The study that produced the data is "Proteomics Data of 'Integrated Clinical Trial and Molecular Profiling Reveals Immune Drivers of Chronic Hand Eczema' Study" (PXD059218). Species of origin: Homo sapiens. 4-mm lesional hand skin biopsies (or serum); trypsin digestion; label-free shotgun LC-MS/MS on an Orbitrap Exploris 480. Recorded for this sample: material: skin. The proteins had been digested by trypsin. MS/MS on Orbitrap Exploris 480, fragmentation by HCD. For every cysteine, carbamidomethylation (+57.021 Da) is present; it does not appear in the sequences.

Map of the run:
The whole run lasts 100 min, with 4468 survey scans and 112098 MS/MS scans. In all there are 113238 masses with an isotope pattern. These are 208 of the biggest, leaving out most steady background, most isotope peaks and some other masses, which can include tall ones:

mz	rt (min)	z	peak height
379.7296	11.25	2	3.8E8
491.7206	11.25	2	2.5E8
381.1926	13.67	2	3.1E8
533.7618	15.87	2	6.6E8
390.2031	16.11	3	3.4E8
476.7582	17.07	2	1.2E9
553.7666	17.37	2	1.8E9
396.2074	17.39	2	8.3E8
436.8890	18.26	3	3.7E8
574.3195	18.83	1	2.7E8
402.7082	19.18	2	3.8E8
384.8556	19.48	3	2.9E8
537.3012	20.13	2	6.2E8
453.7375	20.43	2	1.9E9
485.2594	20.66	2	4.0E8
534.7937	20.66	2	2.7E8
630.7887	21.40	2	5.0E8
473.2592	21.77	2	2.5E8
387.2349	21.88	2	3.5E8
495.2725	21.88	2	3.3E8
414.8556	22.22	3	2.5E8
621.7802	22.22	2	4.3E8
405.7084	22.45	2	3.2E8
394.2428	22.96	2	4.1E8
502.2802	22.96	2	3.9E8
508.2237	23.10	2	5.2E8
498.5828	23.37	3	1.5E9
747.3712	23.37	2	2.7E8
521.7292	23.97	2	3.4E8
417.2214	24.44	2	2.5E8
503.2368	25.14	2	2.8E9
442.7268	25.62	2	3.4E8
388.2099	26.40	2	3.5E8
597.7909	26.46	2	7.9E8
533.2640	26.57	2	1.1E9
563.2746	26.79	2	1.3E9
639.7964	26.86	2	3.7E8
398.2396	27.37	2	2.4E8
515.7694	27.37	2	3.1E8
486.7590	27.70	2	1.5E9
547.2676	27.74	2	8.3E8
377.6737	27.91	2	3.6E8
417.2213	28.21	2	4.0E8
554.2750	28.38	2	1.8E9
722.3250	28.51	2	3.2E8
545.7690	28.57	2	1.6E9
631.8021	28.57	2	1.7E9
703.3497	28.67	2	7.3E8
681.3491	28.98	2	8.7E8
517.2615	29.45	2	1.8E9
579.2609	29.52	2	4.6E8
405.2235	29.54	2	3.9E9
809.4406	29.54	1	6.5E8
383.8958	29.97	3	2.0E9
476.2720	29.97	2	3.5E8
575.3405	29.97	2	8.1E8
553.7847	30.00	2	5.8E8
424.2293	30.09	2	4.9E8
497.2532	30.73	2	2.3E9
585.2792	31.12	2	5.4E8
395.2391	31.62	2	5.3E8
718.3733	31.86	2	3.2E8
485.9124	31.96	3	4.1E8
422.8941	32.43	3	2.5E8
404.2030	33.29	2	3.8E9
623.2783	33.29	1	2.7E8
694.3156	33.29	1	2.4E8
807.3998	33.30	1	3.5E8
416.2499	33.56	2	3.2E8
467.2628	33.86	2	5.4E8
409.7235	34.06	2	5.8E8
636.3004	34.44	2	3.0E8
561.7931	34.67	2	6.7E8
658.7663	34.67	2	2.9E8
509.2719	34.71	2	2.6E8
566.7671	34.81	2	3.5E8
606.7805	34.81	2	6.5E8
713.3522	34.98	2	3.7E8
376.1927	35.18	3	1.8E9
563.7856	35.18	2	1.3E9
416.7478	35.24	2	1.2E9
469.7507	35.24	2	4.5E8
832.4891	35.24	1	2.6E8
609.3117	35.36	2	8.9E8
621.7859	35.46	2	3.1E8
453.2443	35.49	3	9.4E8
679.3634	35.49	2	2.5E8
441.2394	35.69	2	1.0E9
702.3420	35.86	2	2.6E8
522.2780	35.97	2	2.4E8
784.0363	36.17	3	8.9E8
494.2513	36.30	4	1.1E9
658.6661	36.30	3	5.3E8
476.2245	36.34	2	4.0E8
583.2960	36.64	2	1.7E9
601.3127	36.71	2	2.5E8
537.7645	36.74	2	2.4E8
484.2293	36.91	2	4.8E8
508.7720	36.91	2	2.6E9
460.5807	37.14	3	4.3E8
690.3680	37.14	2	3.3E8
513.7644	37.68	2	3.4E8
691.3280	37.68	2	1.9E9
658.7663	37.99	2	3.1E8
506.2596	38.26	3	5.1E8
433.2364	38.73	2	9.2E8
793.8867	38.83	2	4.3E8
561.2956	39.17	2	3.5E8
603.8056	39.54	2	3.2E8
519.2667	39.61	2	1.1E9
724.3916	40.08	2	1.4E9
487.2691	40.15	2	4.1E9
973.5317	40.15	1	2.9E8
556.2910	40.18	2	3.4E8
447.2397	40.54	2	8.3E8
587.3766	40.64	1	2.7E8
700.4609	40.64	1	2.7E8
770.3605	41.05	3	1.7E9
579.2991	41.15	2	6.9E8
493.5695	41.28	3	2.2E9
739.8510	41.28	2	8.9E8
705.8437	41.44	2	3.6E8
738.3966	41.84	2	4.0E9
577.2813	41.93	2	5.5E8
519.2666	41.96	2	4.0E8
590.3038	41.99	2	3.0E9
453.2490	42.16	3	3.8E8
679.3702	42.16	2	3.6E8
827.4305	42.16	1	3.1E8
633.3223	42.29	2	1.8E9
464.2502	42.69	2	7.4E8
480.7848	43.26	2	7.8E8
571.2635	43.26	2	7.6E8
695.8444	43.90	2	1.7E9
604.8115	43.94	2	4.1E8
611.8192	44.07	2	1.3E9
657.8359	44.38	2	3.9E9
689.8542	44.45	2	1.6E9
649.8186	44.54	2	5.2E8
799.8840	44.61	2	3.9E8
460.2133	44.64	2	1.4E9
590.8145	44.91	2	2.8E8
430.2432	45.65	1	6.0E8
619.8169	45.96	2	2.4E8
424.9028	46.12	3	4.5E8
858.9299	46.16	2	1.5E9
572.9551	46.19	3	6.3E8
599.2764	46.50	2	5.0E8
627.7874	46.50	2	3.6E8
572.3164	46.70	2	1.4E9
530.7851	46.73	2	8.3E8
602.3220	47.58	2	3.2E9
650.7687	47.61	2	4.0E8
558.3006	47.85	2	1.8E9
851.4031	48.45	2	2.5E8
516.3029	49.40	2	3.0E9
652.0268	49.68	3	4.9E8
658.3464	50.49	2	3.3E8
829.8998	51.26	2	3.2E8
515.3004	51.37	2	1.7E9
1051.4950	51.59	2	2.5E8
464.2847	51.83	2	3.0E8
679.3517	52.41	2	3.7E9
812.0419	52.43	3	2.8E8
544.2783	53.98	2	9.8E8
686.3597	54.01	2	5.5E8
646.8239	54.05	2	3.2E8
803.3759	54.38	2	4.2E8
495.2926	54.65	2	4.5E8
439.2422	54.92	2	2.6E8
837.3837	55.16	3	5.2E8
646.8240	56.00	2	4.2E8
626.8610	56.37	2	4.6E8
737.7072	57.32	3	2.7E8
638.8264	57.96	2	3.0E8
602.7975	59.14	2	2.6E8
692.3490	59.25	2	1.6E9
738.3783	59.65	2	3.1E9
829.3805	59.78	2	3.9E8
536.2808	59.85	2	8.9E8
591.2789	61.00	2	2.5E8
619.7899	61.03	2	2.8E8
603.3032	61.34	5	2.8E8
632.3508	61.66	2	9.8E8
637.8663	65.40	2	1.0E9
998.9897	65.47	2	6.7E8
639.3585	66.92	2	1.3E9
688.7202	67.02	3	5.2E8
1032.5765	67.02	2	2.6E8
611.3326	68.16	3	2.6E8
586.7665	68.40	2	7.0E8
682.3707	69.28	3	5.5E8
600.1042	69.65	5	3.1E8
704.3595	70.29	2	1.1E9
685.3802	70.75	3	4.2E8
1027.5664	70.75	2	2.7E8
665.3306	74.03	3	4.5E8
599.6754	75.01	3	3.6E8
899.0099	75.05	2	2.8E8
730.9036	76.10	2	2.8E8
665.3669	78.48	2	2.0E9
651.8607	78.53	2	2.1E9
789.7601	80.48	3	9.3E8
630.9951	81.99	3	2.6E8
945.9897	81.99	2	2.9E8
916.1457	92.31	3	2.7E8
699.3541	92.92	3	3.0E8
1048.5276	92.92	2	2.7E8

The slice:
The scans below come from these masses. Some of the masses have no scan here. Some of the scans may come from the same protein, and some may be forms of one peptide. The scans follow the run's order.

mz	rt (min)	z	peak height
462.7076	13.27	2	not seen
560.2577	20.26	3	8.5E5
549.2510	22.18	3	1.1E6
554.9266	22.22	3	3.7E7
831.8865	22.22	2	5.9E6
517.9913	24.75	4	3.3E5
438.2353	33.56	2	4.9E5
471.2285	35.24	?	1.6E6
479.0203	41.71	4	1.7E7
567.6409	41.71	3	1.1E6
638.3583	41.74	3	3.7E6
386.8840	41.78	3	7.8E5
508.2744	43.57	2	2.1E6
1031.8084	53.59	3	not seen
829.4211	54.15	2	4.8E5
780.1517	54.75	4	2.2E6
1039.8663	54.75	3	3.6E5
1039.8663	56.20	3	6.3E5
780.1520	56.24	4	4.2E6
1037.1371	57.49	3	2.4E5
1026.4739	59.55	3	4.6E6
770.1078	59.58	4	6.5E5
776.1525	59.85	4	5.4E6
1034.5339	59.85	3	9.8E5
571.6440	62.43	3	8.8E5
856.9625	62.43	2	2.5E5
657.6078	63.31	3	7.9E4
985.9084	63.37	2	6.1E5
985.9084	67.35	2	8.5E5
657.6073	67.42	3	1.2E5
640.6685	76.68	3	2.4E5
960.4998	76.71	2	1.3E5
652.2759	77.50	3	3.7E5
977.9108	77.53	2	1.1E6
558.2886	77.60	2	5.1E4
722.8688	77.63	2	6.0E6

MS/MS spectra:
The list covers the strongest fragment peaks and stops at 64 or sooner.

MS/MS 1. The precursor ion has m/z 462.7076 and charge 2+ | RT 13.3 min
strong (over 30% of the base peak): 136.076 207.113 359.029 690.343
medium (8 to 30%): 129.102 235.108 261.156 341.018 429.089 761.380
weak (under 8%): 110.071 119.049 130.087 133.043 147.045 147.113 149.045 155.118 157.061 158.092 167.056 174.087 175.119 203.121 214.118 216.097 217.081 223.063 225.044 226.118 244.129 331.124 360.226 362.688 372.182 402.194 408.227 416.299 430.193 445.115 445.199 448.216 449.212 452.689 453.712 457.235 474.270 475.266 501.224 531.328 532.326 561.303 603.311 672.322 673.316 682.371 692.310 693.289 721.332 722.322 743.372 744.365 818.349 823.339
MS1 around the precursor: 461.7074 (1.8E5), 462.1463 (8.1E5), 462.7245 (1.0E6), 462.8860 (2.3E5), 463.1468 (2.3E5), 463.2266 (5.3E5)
Rank 1: M[Oxidation]SESELGR
Confidence: confident
Protein: MICOS complex subunit MIC10 (MICOS10, Q5TGZ0)
Fragment annotation: 690.34 is y6; 474.27 is y4; 175.12 is y1; 561.30 is y5; 158.09 is y1-NH3; 453.71 is precursor-H2O²⁺; 673.32 is y6-NH3; 693.29 is b6; 672.32 is y6-H2O; 457.24 is y4-NH3

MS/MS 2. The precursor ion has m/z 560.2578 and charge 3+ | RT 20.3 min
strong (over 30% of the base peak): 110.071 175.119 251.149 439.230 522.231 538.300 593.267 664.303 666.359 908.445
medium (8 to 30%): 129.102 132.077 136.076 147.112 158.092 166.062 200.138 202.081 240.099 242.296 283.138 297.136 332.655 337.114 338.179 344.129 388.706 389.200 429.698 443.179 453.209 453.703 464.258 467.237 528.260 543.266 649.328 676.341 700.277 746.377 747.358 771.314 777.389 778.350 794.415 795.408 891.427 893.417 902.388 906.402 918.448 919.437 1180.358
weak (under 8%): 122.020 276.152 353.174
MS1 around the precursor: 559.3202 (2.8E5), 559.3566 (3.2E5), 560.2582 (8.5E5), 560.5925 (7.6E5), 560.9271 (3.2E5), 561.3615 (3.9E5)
Rank 1: no reliable match

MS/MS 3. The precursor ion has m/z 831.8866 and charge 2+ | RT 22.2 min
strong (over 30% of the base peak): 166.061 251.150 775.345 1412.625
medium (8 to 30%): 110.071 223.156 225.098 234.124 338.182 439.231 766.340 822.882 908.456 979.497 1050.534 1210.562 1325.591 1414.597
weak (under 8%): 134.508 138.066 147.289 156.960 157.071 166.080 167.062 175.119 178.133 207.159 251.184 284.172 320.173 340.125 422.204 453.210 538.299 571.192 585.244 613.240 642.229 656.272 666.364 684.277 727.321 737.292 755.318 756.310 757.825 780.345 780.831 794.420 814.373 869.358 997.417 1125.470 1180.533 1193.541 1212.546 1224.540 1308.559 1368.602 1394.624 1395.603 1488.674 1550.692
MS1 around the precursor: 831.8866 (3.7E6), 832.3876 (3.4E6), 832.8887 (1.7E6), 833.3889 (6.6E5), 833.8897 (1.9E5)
Rank 1: IHSDCAANQQVTYR
Confidence: confident
Protein: Desmoglein-1 (DSG1, Q02413)
Fragment annotation: 1412.63 is y12; 251.15 is b2; 775.35 is y13²⁺; 1325.59 is b12; 1210.56 is y10; 110.07 is imm. H; 822.88 is precursor-H2O²⁺; 979.50 is y8; 223.16 is a2; 338.18 is b3; 766.34 is y13-H2O²⁺; 908.46 is y7; 439.23 is y3; 1050.53 is y9; 225.10 is internal-HS; 175.12 is y1; 1395.60 is y12-NH3; 1394.62 is y12-H2O; 794.42 is y6; 453.21 is b4; 666.36 is y5; 684.28 is b6; 538.30 is y4; 755.32 is b7; 340.13 is internal-HSD; 320.17 is b3-H2O; 1224.54 is b11; 1125.47 is b10; 613.24 is b5; 997.42 is b9; 869.36 is b8; 1308.56 is b12-NH3; 422.20 is y3-NH3; 585.24 is a5; 1193.54 is y10-NH3; 727.32 is a7

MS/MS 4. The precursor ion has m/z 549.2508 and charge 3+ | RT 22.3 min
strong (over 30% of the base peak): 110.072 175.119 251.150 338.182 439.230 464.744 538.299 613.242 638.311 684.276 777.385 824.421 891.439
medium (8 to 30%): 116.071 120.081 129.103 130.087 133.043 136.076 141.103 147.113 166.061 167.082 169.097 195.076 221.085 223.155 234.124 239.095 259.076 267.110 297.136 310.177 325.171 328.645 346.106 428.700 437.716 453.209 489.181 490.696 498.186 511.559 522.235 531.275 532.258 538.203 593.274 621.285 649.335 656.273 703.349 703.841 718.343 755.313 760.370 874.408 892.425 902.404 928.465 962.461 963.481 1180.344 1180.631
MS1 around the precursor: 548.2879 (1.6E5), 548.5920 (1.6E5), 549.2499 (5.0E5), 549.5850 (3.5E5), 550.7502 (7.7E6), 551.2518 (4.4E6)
Rank 1: IHSDCAANQQ[Ammonia-loss]VTYR
Confidence: possible
Runners-up: IHSDCAANQ[Ammonia-loss]QVTYR - unlikely; IHSDCAAN[Ammonia-loss]QQVTYR - unlikely
Protein: Desmoglein-1 (DSG1, Q02413), if the peptide is right
Fragment annotation for the leading candidate: 538.30 is y4; 439.23 is y3; 684.28 is b6; 251.15 is b2; 613.24 is b5; 110.07 is imm. H; 175.12 is y1; 777.39 is y6; 891.44 is y7; 338.18 is b3; 755.31 is b7; 649.34 is y5; 874.41 is y7-NH3; 136.08 is imm. Y; 962.46 is y8; 133.04 is imm. C(cam); 223.16 is a2; 490.70 is b9-NH3²⁺; 511.56 is y13³⁺; 760.37 is y6-NH3; 453.21 is b4; 325.17 is y5²⁺

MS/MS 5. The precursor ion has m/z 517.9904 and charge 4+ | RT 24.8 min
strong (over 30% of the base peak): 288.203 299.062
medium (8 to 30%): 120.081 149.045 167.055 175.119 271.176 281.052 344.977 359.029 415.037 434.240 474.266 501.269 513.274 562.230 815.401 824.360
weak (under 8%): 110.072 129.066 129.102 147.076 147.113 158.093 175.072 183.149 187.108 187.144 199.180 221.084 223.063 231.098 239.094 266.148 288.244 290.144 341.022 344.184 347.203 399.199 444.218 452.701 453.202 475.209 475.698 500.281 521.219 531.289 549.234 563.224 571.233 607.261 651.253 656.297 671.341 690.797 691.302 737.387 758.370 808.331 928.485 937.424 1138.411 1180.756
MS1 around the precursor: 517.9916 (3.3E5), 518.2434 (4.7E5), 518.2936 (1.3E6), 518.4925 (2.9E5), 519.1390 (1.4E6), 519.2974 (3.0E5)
Rank 1: SSSDHHFNQTIGSAS[Dehydrated]PSTAR
Confidence: possible
Runners-up: SSSDHHFNQTIGS[Dehydrated]ASPSTAR - possible
Protein: Desmoglein-1 (DSG1, Q02413)
Fragment annotation for the leading candidate: 175.12 is y1; 815.40 is y9; 562.23 is b10-H2O²⁺; 513.27 is y5-H2O; 434.24 is y4; 120.08 is imm. F; 147.08 is a2; 266.15 is y5²⁺; 175.07 is b2; 571.23 is b10²⁺; 531.29 is y5; 928.49 is y10; 347.20 is y3; 671.34 is y7; 158.09 is y1-NH3; 110.07 is imm. H; 651.25 is b6; 691.30 is b13-NH3²⁺; 758.37 is y8; 656.30 is b12²⁺; 690.80 is b13-H2O²⁺; 399.20 is y9-H2O²⁺

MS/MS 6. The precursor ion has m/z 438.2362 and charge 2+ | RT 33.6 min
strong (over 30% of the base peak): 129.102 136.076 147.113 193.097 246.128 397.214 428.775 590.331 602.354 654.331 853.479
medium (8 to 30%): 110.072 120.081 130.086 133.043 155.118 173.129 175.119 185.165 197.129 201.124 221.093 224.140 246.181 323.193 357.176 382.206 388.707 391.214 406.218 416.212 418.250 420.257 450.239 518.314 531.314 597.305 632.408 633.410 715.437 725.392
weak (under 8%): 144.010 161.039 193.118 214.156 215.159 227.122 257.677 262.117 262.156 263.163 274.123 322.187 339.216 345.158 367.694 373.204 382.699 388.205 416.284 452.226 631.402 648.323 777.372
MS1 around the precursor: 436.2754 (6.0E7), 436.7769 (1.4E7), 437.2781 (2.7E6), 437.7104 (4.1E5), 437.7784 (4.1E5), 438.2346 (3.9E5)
Rank 1: CLADAVVK
Confidence: confident
Protein: MICOS complex subunit MIC10 (MICOS10, Q5TGZ0)
Fragment annotation: 246.13 is a2; 602.35 is y6; 147.11 is y1; 129.10 is y1-H2O; 246.18 is y2; 133.04 is a1; 130.09 is y1-NH3; 357.18 is internal-ADAV; 531.31 is y5; 715.44 is y7; 345.16 is b3; 274.12 is b2; 416.28 is y4

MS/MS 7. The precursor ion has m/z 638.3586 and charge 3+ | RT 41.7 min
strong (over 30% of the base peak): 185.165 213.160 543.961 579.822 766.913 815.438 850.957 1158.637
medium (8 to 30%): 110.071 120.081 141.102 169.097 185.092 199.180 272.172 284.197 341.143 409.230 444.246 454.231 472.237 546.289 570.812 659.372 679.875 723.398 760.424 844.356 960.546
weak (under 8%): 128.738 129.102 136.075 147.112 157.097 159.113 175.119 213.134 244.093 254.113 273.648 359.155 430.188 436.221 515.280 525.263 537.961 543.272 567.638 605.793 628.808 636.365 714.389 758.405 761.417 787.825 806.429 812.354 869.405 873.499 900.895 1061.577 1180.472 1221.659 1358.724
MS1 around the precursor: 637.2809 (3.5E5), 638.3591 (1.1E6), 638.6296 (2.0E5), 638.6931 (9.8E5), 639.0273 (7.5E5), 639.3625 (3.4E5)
Rank 1: VIAPSSSLPTSLTIHHPR
Confidence: confident
Protein: Desmoglein-1 (DSG1, Q02413)
Fragment annotation: 1158.64 is y10; 185.17 is a2; 213.16 is b2; 579.82 is y10²⁺; 815.44 is y15²⁺; 543.96 is y15³⁺; 850.96 is y16²⁺; 766.91 is y14²⁺; 272.17 is y2; 723.40 is y13²⁺; 409.23 is y3; 546.29 is y4; 284.20 is b3; 760.42 is y6; 141.10 is internal-AP-CO; 185.09 is internal-PS; 472.24 is internal-PSSSL; 659.37 is y5; 169.10 is internal-AP; 110.07 is imm. H; 960.55 is y8; 679.88 is y12²⁺; 570.81 is y10-H2O²⁺; 359.16 is internal-PSSS; 567.64 is y16³⁺; 806.43 is y15-H2O²⁺; 873.50 is y7; 157.10 is internal-PS-CO; 1061.58 is y9; 714.39 is y13-H2O²⁺; 175.12 is y1; 273.65 is y4²⁺; 636.37 is y11²⁺; 758.41 is y14-NH3²⁺

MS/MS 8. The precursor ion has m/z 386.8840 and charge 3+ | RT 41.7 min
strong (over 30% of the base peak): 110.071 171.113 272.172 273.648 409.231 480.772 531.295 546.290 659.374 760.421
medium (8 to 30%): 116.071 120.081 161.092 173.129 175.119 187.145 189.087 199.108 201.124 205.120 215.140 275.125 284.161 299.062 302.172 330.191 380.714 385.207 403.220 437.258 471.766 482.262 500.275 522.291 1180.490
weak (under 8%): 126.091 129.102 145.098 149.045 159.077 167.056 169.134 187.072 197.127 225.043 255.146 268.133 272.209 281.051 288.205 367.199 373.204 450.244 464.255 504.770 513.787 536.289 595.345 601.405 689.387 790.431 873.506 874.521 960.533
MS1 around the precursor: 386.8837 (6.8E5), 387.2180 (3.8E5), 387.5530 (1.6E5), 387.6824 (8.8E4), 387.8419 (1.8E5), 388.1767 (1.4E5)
Compared with scan 7, this peptide measures about 754.42 Da lighter. The peaks in common include that scan's y2, y3, y4, y4²⁺, y5, y6, y7 and y8.
Rank 1: PTSLTIHHPR
Confidence: confident
Protein: Desmoglein-1 (DSG1, Q02413)
Fragment annotation: 272.17 is y2; 110.07 is imm. H; 546.29 is y4; 760.42 is y6; 409.23 is y3; 531.30 is y9²⁺; 171.11 is a2; 480.77 is y8²⁺; 659.37 is y5; 273.65 is y4²⁺; 175.12 is y1; 284.16 is internal-TSL-H2O; 173.13 is internal-SL-CO; 380.71 is y6²⁺; 187.15 is internal-LT-CO; 437.26 is y7²⁺; 199.11 is b2; 205.12 is y3²⁺; 201.12 is internal-SL; 482.26 is b5-H2O; 189.09 is internal-TS; 522.29 is y9-H2O²⁺; 471.77 is y8-H2O²⁺; 302.17 is internal-TSL; 215.14 is internal-LT; 330.19 is y5²⁺; 500.28 is b5; 161.09 is internal-TS-CO; 275.13 is internal-HH; 403.22 is internal-TSLT; 873.51 is y7; 595.35 is b6-H2O; 960.53 is y8; 255.15 is y2-NH3; 197.13 is internal-LT-H2O

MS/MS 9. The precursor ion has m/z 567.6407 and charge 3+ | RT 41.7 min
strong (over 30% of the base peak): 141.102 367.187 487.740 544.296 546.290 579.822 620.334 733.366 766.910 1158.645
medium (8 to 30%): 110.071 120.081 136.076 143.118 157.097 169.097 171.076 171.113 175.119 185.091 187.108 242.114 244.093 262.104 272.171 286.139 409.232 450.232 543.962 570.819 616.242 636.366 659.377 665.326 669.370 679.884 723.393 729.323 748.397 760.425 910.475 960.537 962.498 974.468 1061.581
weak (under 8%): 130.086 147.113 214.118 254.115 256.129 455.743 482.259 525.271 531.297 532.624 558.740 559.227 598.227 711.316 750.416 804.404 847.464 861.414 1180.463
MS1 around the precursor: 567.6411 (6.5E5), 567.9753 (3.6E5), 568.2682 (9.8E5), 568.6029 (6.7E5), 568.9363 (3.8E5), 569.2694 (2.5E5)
Compared with scan 7, the neutral mass is about 212.15 Da lighter. The peaks in common include scan 7's y9, y10, y10²⁺, y11²⁺, y12²⁺, y13²⁺, y14²⁺ and y15³⁺.
Rank 1: APSSSLPTSLTIHHPR
Confidence: confident
Protein: Desmoglein-1 (DSG1, Q02413)
Fragment annotation: 579.82 is y10²⁺; 141.10 is a2; 766.91 is y14²⁺; 1158.65 is y10; 544.30 is y15³⁺ isotope; 546.29 is y4; 272.17 is y2; 169.10 is b2; 543.96 is y15³⁺; 760.43 is y6; 286.14 is internal-PTS; 409.23 is y3; 110.07 is imm. H; 723.39 is y13²⁺; 659.38 is y5; 244.09 is internal-SSS-H2O; 185.09 is internal-PS; 636.37 is y11²⁺; 175.12 is y1; 1061.58 is y9; 157.10 is internal-PS-CO; 570.82 is y10-H2O²⁺; 679.88 is y12²⁺; 960.54 is y8; 262.10 is internal-SSS; 531.30 is y9²⁺; 525.27 is b6-H2O; 256.13 is b3

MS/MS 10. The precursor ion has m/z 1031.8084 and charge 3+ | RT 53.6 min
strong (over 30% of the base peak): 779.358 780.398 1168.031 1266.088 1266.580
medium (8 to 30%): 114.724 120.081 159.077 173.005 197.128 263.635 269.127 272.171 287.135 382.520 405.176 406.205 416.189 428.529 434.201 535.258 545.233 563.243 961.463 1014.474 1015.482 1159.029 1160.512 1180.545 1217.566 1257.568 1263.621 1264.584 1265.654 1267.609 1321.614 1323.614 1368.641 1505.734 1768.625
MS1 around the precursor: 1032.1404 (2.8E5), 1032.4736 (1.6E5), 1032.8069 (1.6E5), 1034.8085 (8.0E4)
Rank 1: SAAGFEPVPECSDGAIHSW[Oxidation]AVEGPQPEPR
Confidence: unlikely
Protein: Desmoglein-1 (DSG1, Q02413), if the peptide is right
Fragment annotation: 1168.03 is y21²⁺; 1266.58 is y23²⁺ isotope; 780.40 is y7; 1266.09 is y23²⁺; 1368.64 is y12; 1263.62 is y11-H2O; 563.24 is b6; 1505.73 is y13; 1264.58 is y11-NH3; 1321.61 is y24-H2O²⁺; 416.19 is b5-H2O; 272.17 is y2; 120.08 is imm. F; 159.08 is b2; 287.14 is b4; 1159.03 is y21-H2O²⁺; 1217.57 is y22²⁺; 545.23 is b6-H2O; 197.13 is internal-PV; 406.21 is a5; 269.13 is b4-H2O; 1257.57 is y23-NH3²⁺; 434.20 is b5; 405.18 is internal-AGFE

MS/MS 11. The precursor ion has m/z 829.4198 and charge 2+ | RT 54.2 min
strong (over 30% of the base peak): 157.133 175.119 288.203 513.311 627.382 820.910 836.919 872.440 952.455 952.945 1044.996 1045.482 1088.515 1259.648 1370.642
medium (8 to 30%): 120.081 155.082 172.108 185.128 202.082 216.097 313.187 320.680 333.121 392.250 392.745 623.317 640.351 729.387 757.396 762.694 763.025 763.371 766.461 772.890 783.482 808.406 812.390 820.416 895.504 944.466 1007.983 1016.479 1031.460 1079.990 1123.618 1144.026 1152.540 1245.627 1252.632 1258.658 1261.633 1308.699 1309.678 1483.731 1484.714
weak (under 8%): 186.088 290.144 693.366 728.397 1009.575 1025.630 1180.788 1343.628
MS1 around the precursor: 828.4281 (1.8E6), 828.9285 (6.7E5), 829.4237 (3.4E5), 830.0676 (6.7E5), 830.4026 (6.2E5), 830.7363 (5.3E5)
Rank 1: NSMGQDLERPLELR
Confidence: confident
Protein: Desmoglein-1 (DSG1, Q02413)
Fragment annotation: 288.20 is y2; 820.91 is precursor-NH3²⁺; 175.12 is y1; 513.31 is y8²⁺; 1370.64 is b12; 627.38 is y5; 820.42 is precursor-H2O²⁺; 1308.70 is y11-NH3; 783.48 is y6; 202.08 is b2; 1031.46 is b9; 1483.73 is b13; 1123.62 is y9-NH3; 895.50 is y7-NH3; 333.12 is b3; 766.46 is y6-NH3; 186.09 is internal-GQ

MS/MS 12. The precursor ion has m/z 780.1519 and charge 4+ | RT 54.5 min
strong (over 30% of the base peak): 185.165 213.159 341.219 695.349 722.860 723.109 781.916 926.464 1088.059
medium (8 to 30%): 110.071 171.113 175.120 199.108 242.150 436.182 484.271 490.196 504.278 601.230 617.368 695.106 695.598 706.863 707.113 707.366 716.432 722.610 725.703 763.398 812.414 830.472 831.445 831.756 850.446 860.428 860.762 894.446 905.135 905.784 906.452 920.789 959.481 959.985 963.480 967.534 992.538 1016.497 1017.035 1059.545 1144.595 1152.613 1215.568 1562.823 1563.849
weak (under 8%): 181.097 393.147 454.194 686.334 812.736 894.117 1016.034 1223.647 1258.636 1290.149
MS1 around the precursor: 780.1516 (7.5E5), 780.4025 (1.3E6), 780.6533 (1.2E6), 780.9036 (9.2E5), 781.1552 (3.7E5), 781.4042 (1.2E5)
Rank 1: VIQPTSGM[Oxidation]IGSLSMHPELANAHNVIVTER
Confidence: confident
Protein: Desmoglein-1 (DSG1, Q02413)
Fragment annotation: 926.46 is y26³⁺; 185.17 is a2; 781.92 is y14²⁺; 213.16 is b2; 341.22 is b3; 1088.06 is y20²⁺; 110.07 is imm. H; 959.99 is y17²⁺ isotope; 830.47 is y7; 725.70 is y20³⁺; 905.14 is b26³⁺; 860.76 is y24³⁺ isotope; 617.37 is y5; 1144.60 is y21²⁺; 850.45 is y15²⁺; 242.15 is internal-IQ; 894.45 is y25³⁺ isotope; 967.53 is y8; 763.40 is y21³⁺; 1059.55 is y19²⁺; 1562.82 is y14; 959.48 is y17²⁺; 716.43 is y6; 171.11 is internal-IG; 175.12 is y1; 860.43 is y24³⁺; 504.28 is y4; 490.20 is internal-PTSGM[Oxidation]; 812.41 is y22³⁺; 199.11 is internal-PT; 1152.61 is y10; 484.27 is y8²⁺; 1290.15 is y24²⁺; 393.15 is internal-TSGM[Oxidation]; 894.12 is y25³⁺; 1223.65 is y11; 181.10 is internal-PT-H2O; 1016.03 is y18²⁺

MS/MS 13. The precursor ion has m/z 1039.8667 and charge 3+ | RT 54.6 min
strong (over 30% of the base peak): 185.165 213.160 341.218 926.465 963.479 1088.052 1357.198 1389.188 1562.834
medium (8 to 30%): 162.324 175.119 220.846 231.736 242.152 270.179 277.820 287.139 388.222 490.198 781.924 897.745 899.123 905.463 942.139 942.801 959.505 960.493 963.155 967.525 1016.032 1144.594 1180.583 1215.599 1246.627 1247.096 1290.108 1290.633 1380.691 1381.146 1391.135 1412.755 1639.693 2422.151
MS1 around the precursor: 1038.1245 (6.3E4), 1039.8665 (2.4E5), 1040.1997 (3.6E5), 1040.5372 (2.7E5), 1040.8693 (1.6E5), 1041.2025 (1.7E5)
The same neutral mass as scan 12, in a different charge state and at about the same time. Recurring here: scan 12's b3, y1, y8, y14, y14²⁺, y18²⁺, y20²⁺ and y21²⁺.
Rank 1: VIQPTSGM[Oxidation]IGSLSMHPELANAHNVIVTER
Confidence: probable
Protein: Desmoglein-1 (DSG1, Q02413)
Fragment annotation: 1389.19 is y26²⁺; 926.47 is b9-NH3; 185.17 is a2; 1357.20 is b26²⁺; 1088.05 is y20²⁺; 1562.83 is y14; 341.22 is b3; 213.16 is b2; 781.92 is y14²⁺; 1144.59 is y21²⁺; 967.53 is y8; 1246.63 is y23²⁺; 1380.69 is y26-NH3²⁺; 175.12 is y1; 490.20 is internal-PTSGM[Oxidation]; 1016.03 is y18²⁺; 242.15 is internal-IQ; 287.14 is y2-NH3

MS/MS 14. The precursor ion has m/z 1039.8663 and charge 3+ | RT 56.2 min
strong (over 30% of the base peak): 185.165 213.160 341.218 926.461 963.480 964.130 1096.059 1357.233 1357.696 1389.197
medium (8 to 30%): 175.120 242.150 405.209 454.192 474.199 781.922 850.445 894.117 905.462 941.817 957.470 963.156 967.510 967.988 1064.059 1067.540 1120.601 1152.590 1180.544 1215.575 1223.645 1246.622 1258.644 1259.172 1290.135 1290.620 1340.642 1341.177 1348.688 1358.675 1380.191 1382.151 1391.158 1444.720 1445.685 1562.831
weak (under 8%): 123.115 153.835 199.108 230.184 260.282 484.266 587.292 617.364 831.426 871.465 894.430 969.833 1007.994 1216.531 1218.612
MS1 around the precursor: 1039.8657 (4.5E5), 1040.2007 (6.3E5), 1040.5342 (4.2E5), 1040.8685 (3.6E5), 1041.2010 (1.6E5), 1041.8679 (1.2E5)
Same precursor as scan 13, but 2 min later. A modification may sit on another residue here, which would move the fragments between the two sites. The peaks in common include that scan's b2, b3, y1, y14, y14²⁺, y23²⁺ and y26²⁺.
Rank 1: VIQPTSGMIGSLSM[Oxidation]HPELANAHNVIVTER
Confidence: confident
Protein: Desmoglein-1 (DSG1, Q02413)
Fragment annotation: 1389.20 is y26²⁺; 185.17 is a2; 926.46 is y26³⁺; 341.22 is b3; 1096.06 is y20²⁺; 213.16 is b2; 1562.83 is y14; 1290.14 is y24²⁺; 781.92 is y14²⁺; 1246.62 is y23²⁺; 1067.54 is y19²⁺; 1444.72 is y27-NH3²⁺; 850.45 is y15²⁺; 405.21 is y3; 1223.65 is y11; 175.12 is y1; 1380.19 is y26-H2O²⁺; 474.20 is internal-PTSGM; 1348.69 is b26-NH3²⁺; 1340.64 is y25²⁺; 242.15 is internal-IQ; 484.27 is y8²⁺; 617.36 is y5; 199.11 is internal-PT

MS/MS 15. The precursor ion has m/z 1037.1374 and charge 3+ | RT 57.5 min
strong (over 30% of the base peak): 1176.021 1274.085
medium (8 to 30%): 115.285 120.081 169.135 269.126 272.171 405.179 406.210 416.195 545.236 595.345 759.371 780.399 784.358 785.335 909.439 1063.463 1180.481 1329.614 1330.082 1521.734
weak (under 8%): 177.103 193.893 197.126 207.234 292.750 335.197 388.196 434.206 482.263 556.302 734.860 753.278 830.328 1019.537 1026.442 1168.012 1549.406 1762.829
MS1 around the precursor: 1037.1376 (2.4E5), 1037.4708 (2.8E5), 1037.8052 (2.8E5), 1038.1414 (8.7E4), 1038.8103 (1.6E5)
Rank 1: SAAGFEPVPECSDGAIHSW[Dioxidation]AVEGPQPEPR
Confidence: unlikely
Protein: Desmoglein-1 (DSG1, Q02413), if the peptide is right
Fragment annotation: 1176.02 is y21²⁺; 1274.09 is y23²⁺; 1329.61 is y24-H2O²⁺; 909.44 is y8; 780.40 is y7; 1521.73 is y13; 272.17 is y2; 120.08 is imm. F; 406.21 is a5; 169.14 is internal-PV-CO; 416.20 is b5-H2O; 405.18 is internal-AGFE; 269.13 is b4-H2O; 759.37 is b8; 545.24 is b6-H2O; 1330.08 is y24-NH3²⁺; 1762.83 is y16; 197.13 is internal-PV; 434.21 is b5

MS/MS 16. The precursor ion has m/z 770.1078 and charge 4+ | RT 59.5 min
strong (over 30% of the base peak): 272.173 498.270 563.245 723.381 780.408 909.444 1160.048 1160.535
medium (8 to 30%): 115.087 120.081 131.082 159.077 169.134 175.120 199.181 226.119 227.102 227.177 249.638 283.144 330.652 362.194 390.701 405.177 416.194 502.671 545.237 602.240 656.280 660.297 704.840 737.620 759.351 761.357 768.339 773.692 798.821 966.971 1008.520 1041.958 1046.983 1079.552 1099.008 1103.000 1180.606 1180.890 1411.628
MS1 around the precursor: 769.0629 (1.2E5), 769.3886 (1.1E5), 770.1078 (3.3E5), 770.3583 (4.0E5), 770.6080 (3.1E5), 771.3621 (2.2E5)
Rank 1: SAAGFEPVPECSDGAIHSWAVEGPQPEPR
Confidence: confident
Protein: Desmoglein-1 (DSG1, Q02413)
Fragment annotation: 498.27 is y4; 780.41 is y7; 909.44 is y8; 723.38 is y6; 272.17 is y2; 563.25 is b6; 1046.98 is y19²⁺; 131.08 is a2; 120.08 is imm. F; 362.19 is y6²⁺; 1079.55 is y10; 227.10 is internal-EP; 773.69 is y21³⁺; 545.24 is b6-H2O; 966.97 is y18²⁺; 159.08 is b2; 226.12 is internal-PQ; 660.30 is b7; 1103.00 is y20-NH3²⁺; 175.12 is y1; 283.14 is internal-GPQ; 405.18 is internal-AGFE; 249.64 is y4²⁺; 416.19 is b5-H2O; 390.70 is y7²⁺; 1008.52 is y9

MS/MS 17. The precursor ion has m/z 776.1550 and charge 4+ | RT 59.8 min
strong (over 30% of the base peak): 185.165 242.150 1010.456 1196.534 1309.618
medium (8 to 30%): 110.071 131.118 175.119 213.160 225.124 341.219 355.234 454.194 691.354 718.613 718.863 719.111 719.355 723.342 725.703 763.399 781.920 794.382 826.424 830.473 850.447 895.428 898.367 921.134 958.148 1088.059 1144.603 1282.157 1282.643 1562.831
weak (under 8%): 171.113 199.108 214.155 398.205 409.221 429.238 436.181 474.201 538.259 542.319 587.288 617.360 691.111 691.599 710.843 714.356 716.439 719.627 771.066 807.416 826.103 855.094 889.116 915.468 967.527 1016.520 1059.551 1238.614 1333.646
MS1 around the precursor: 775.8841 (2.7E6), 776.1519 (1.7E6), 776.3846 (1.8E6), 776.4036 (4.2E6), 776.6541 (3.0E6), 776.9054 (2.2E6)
Compared with scan 14, the neutral mass is about 15.99 Da lighter. The peaks in common include that scan's b2, b3, y1, y5, y14, y14²⁺ and y15²⁺. Moved by the same mass, divided by the ion's charge: that scan's y19²⁺ to 1059.55, y20²⁺ to 1088.06, y23²⁺ to 1238.61, y24²⁺ to 1282.16, y26³⁺ to 921.13.
Rank 1: VIQPTSGMIGSLSMHPELANAHNVIVTER
Confidence: confident
Protein: Desmoglein-1 (DSG1, Q02413)
Fragment annotation: 185.17 is a2; 1088.06 is y20²⁺; 921.13 is y26³⁺; 781.92 is y14²⁺; 213.16 is b2; 341.22 is b3; 1144.60 is y21²⁺; 725.70 is y20³⁺; 110.07 is imm. H; 1562.83 is y14; 830.47 is y7; 763.40 is y21³⁺; 850.45 is y15²⁺; 1282.16 is y24²⁺; 175.12 is y1; 617.36 is y5; 587.29 is internal-PTSGMI; 474.20 is internal-PTSGM; 855.09 is y24³⁺; 716.44 is y6; 1238.61 is y23²⁺; 967.53 is y8; 1059.55 is y19²⁺
Further peaks fit a co-eluting peptide: LQIWDTAGQESFR, charge 2, m/z 775.88; its peaks: 242.15 is b2; 355.23 is b3; 409.22 is y3; 538.26 is y4; 723.34 is y6; 794.38 is y7; 895.43 is y8; 1010.46 is y9; 1196.53 is y10; 1309.62 is y11

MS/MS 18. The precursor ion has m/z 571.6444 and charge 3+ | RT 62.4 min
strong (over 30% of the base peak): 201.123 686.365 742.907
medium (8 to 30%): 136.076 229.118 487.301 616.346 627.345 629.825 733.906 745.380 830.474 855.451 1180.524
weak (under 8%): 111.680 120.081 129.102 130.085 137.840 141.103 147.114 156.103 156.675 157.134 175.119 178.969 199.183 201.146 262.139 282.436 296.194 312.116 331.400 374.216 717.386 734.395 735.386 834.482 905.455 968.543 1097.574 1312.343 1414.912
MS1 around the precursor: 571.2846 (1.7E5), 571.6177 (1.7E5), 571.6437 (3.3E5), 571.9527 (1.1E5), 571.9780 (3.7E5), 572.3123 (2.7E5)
Rank 1: DIILREDLEELQAR
Confidence: confident
Protein: NADH-cytochrome b5 reductase 1 (CYB5R1, Q9UHQ9)
Fragment annotation: 742.91 is y12²⁺; 201.12 is a2; 686.37 is y11²⁺; 229.12 is b2; 616.35 is y5; 745.38 is y6; 487.30 is y4; 855.45 is b7; 733.91 is y12-H2O²⁺; 629.83 is y10²⁺; 374.22 is y3; 175.12 is y1; 734.40 is b12²⁺; 968.54 is b8; 1097.57 is b9

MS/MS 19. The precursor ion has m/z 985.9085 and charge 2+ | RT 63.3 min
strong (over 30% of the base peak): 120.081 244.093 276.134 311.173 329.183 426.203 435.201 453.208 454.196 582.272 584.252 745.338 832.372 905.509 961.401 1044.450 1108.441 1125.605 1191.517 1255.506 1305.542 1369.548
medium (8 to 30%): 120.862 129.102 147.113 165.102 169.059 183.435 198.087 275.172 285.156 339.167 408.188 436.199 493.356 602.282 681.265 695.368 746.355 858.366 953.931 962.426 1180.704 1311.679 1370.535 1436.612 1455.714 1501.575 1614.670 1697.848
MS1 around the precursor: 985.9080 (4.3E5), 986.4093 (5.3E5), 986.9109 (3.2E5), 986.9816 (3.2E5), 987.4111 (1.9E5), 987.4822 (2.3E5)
Rank 1: EGGLNMNFM[Oxidation]ESYFCQK
Confidence: confident
Protein: Desmoglein-1 (DSG1, Q02413)
Fragment annotation: 435.20 is y3; 582.27 is y4; 832.37 is y6; 454.20 is b5-NH3; 745.34 is y5; 961.40 is y7; 120.08 is imm. F; 453.21 is b5-H2O; 1255.51 is y9; 1191.52 is y9-CH4SO; 1108.44 is y8; 244.09 is b3; 1044.45 is y8-CH4SO; 584.25 is b6-H2O; 1369.55 is y10; 147.11 is y1; 169.06 is b2-H2O; 339.17 is b4-H2O; 1614.67 is y12; 129.10 is y1-H2O; 275.17 is y2; 285.16 is internal-GLN

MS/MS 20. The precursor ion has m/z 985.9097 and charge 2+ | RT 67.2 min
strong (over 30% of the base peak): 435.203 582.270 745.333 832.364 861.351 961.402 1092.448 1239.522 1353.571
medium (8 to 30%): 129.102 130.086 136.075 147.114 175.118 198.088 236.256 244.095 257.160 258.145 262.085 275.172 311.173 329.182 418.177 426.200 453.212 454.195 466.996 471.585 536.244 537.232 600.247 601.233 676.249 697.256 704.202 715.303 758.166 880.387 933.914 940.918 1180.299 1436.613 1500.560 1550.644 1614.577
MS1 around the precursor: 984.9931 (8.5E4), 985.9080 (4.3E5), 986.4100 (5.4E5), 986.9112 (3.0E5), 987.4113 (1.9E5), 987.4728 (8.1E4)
Same precursor as scan 19, but 4 min later. A modification may sit on another residue here, which would move the fragments between the two sites. Shared peaks include that scan's b3, y1, y2, y3, y4, y5, y6 and y7.
Rank 1: EGGLNM[Oxidation]NFMESYFCQK
Confidence: confident
Protein: Desmoglein-1 (DSG1, Q02413)
Fragment annotation: 1092.45 is y8; 435.20 is y3; 832.36 is y6; 582.27 is y4; 961.40 is y7; 1353.57 is y10; 1239.52 is y9; 745.33 is y5; 861.35 is b8-H2O; 244.10 is b3; 601.23 is b6-NH3; 275.17 is y2; 257.16 is y2-H2O; 262.09 is internal-NM[Oxidation]; 129.10 is y1-H2O; 454.20 is b5-NH3; 1550.64 is y12-CH4SO; 453.21 is b5-H2O; 600.25 is b6-H2O; 258.15 is y2-NH3; 147.11 is y1; 130.09 is y1-NH3; 418.18 is y3-NH3; 136.08 is imm. Y

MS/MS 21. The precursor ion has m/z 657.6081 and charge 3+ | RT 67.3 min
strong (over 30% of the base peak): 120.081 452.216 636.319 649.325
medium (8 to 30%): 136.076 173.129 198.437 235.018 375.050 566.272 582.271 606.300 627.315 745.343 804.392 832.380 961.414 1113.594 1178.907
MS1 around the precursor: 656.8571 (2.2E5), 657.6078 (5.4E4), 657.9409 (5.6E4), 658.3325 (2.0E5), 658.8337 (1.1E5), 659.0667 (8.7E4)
Rank 1: EGGLNM[Oxidation]NFMESYFCQK
Confidence: possible
Runners-up: EGGLNMNFM[Oxidation]ESYFCQK - possible
Protein: Desmoglein-1 (DSG1, Q02413)
Fragment annotation for the leading candidate: 120.08 is imm. F; 961.41 is y7; 136.08 is imm. Y; 832.38 is y6; 745.34 is y5; 582.27 is y4

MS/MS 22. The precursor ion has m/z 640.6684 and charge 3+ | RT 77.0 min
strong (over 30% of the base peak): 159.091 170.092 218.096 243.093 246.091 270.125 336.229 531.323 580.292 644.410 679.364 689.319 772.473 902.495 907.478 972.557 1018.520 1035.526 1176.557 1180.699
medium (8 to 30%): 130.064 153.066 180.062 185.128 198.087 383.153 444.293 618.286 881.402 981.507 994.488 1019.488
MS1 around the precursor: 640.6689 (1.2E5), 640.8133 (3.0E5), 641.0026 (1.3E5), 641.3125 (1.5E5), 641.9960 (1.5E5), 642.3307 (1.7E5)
Rank 1: PLDYEAMQSLQLSIGVR
Confidence: probable
Protein: Desmoglein-1 (DSG1, Q02413)
Fragment annotation: 772.47 is y7; 531.32 is y5; 644.41 is y6; 689.32 is b6; 618.29 is b5; 444.29 is y4

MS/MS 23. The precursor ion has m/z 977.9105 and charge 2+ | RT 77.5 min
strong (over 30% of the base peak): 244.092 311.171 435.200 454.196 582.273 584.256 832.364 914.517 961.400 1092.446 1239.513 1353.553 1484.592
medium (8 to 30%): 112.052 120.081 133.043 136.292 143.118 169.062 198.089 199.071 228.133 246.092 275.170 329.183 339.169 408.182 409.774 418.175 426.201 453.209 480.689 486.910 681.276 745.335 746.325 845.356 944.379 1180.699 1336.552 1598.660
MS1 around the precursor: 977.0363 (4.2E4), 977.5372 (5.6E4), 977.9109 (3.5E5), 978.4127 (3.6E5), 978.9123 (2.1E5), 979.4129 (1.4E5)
Compared with scan 19, the neutral mass is about 16.00 Da lighter. The peaks in common include that scan's b3, y2, y3, y4, y5, y6 and y7. Shifted by that mass: that scan's y8 to 1092.45, y9 to 1239.51, y10 to 1353.55.
Rank 1: EGGLNMNFMESYFCQK
Confidence: confident
Protein: Desmoglein-1 (DSG1, Q02413)
Fragment annotation: 435.20 is y3; 832.36 is y6; 1092.45 is y8; 1239.51 is y9; 582.27 is y4; 961.40 is y7; 1353.55 is y10; 454.20 is b5-NH3; 244.09 is b3; 1484.59 is y11; 584.26 is b6-H2O; 845.36 is b8-H2O; 745.34 is y5; 120.08 is imm. F; 246.09 is internal-NM; 275.17 is y2; 453.21 is b5-H2O; 944.38 is y7-NH3; 228.13 is internal-LN; 169.06 is b2-H2O; 133.04 is imm. C(cam); 339.17 is b4-H2O; 418.18 is y3-NH3

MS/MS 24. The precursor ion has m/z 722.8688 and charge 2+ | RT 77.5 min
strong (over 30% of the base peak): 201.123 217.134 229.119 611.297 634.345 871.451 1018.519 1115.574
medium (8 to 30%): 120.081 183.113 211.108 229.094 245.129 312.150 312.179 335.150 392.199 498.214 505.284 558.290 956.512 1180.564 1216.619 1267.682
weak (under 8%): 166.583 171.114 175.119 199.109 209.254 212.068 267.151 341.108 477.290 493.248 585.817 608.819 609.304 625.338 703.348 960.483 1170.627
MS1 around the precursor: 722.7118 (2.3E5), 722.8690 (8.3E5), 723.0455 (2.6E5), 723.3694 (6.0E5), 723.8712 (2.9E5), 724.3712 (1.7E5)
Rank 1: EVTPFFIIYCR
Confidence: confident
Protein: Desmoglein-1 (DSG1, Q02413)
Fragment annotation: 1115.57 is y8; 871.45 is y6; 611.30 is y4; 201.12 is a2; 217.13 is internal-PF-CO; 1018.52 is y7; 229.12 is b2; 245.13 is internal-PF; 498.21 is y3; 558.29 is y8²⁺; 392.20 is internal-PFF; 1216.62 is y9; 211.11 is b2-H2O; 120.08 is imm. F; 505.28 is internal-PFFI; 335.15 is y2; 175.12 is y1; 608.82 is y9²⁺; 199.11 is internal-TP; 171.11 is internal-TP-CO; 703.35 is b6-H2O; 493.25 is internal-TPFF

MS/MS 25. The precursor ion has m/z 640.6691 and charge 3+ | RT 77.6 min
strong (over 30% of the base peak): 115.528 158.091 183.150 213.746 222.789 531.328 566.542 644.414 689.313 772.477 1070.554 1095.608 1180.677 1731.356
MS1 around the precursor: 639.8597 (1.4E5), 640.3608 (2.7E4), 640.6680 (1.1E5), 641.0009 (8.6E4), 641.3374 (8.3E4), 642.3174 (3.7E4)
The same precursor as scan 22. Shared peaks include scan 22's b6, y5, y6 and y7.
Rank 1: PLDYEAMQSLQLSIGVR
Confidence: probable
Protein: Desmoglein-1 (DSG1, Q02413)
Fragment annotation: 183.15 is a2; 772.48 is y7; 531.33 is y5; 644.41 is y6; 158.09 is y1-NH3; 689.31 is b6

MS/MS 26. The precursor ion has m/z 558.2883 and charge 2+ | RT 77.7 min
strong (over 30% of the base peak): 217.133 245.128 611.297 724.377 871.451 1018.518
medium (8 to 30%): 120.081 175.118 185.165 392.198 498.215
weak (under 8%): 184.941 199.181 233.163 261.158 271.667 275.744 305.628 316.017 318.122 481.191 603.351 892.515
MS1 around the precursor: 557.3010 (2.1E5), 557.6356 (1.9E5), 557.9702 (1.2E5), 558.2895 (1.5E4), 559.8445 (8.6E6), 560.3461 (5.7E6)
Relative to scan 24, the neutral mass is about 329.16 Da lighter. Shared peaks include that scan's y1, y3, y4, y6 and y7.
Rank 1: PFFIIYCR
Confidence: confident
Protein: Desmoglein-1 (DSG1, Q02413)
Fragment annotation: 871.45 is y6; 217.13 is a2; 245.13 is b2; 611.30 is y4; 724.38 is y5; 1018.52 is y7; 392.20 is b3; 120.08 is imm. F; 498.22 is y3; 175.12 is y1; 481.19 is y3-NH3; 318.12 is y2-NH3; 261.16 is internal-FI; 233.16 is internal-FI-CO

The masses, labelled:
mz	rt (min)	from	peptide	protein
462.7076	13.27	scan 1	M[Oxidation]SESELGR	MICOS10
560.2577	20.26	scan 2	no label	-
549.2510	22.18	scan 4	IHSDCAANQQ[Ammonia-loss]VTYR (only a guess)	DSG1, if the peptide is right
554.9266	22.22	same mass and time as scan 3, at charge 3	IHSDCAANQQVTYR	DSG1
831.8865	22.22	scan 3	IHSDCAANQQVTYR	DSG1
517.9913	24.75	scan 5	SSSDHHFNQTIGSAS[Dehydrated]PSTAR (site uncertain)	DSG1
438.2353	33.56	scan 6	CLADAVVK	MICOS10
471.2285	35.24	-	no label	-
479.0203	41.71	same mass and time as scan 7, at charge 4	VIAPSSSLPTSLTIHHPR	DSG1
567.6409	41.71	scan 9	APSSSLPTSLTIHHPR	DSG1
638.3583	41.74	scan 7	VIAPSSSLPTSLTIHHPR	DSG1
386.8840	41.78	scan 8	PTSLTIHHPR	DSG1
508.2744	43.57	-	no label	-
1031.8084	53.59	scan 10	SAAGFEPVPECSDGAIHSW[Oxidation]AVEGPQPEPR (only a guess)	DSG1, if the peptide is right
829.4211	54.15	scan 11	NSMGQDLERPLELR	DSG1
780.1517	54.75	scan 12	VIQPTSGM[Oxidation]IGSLSMHPELANAHNVIVTER	DSG1
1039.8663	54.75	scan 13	VIQPTSGM[Oxidation]IGSLSMHPELANAHNVIVTER	DSG1
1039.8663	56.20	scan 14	VIQPTSGMIGSLSM[Oxidation]HPELANAHNVIVTER	DSG1
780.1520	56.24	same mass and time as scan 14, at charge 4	VIQPTSGMIGSLSM[Oxidation]HPELANAHNVIVTER	DSG1
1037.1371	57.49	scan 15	SAAGFEPVPECSDGAIHSW[Dioxidation]AVEGPQPEPR (only a guess)	DSG1, if the peptide is right
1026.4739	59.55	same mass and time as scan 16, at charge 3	SAAGFEPVPECSDGAIHSWAVEGPQPEPR	DSG1
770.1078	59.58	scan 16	SAAGFEPVPECSDGAIHSWAVEGPQPEPR	DSG1
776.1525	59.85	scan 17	VIQPTSGMIGSLSMHPELANAHNVIVTER	DSG1
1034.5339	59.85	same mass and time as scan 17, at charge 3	VIQPTSGMIGSLSMHPELANAHNVIVTER	DSG1
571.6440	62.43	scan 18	DIILREDLEELQAR	CYB5R1
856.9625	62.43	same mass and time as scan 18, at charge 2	DIILREDLEELQAR	CYB5R1
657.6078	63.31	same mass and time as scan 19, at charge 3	EGGLNMNFM[Oxidation]ESYFCQK	DSG1
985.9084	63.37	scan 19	EGGLNMNFM[Oxidation]ESYFCQK	DSG1
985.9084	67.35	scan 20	EGGLNM[Oxidation]NFMESYFCQK	DSG1
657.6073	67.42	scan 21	EGGLNM[Oxidation]NFMESYFCQK (site uncertain)	DSG1
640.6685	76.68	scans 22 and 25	PLDYEAMQSLQLSIGVR	DSG1
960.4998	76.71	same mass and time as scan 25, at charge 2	PLDYEAMQSLQLSIGVR	DSG1
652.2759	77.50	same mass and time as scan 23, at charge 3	EGGLNMNFMESYFCQK	DSG1
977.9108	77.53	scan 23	EGGLNMNFMESYFCQK	DSG1
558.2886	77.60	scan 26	PFFIIYCR	DSG1
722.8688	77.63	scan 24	EVTPFFIIYCR	DSG1

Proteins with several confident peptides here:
- Scans 1 and 6: 2 peptides of MICOS complex subunit MIC10 (MICOS10, Q5TGZ0). These scans cover residues 1-8 and 13-20 of its 78 residues.
- Scans 3, 5, 7, 8, 9, 11, 12, 13, 14, 16, 17, 19, 20, 21, 22, 23, 24, 25 and 26: 12 peptides of Desmoglein-1 (DSG1, Q02413). These scans cover residues 73-86, 118-128, 131-144, 336-352, 579-607, 686-701, 898-915, 926-954 and 1017-1036 of its 1049 residues. Scans 4, 10 and 15 may belong here too.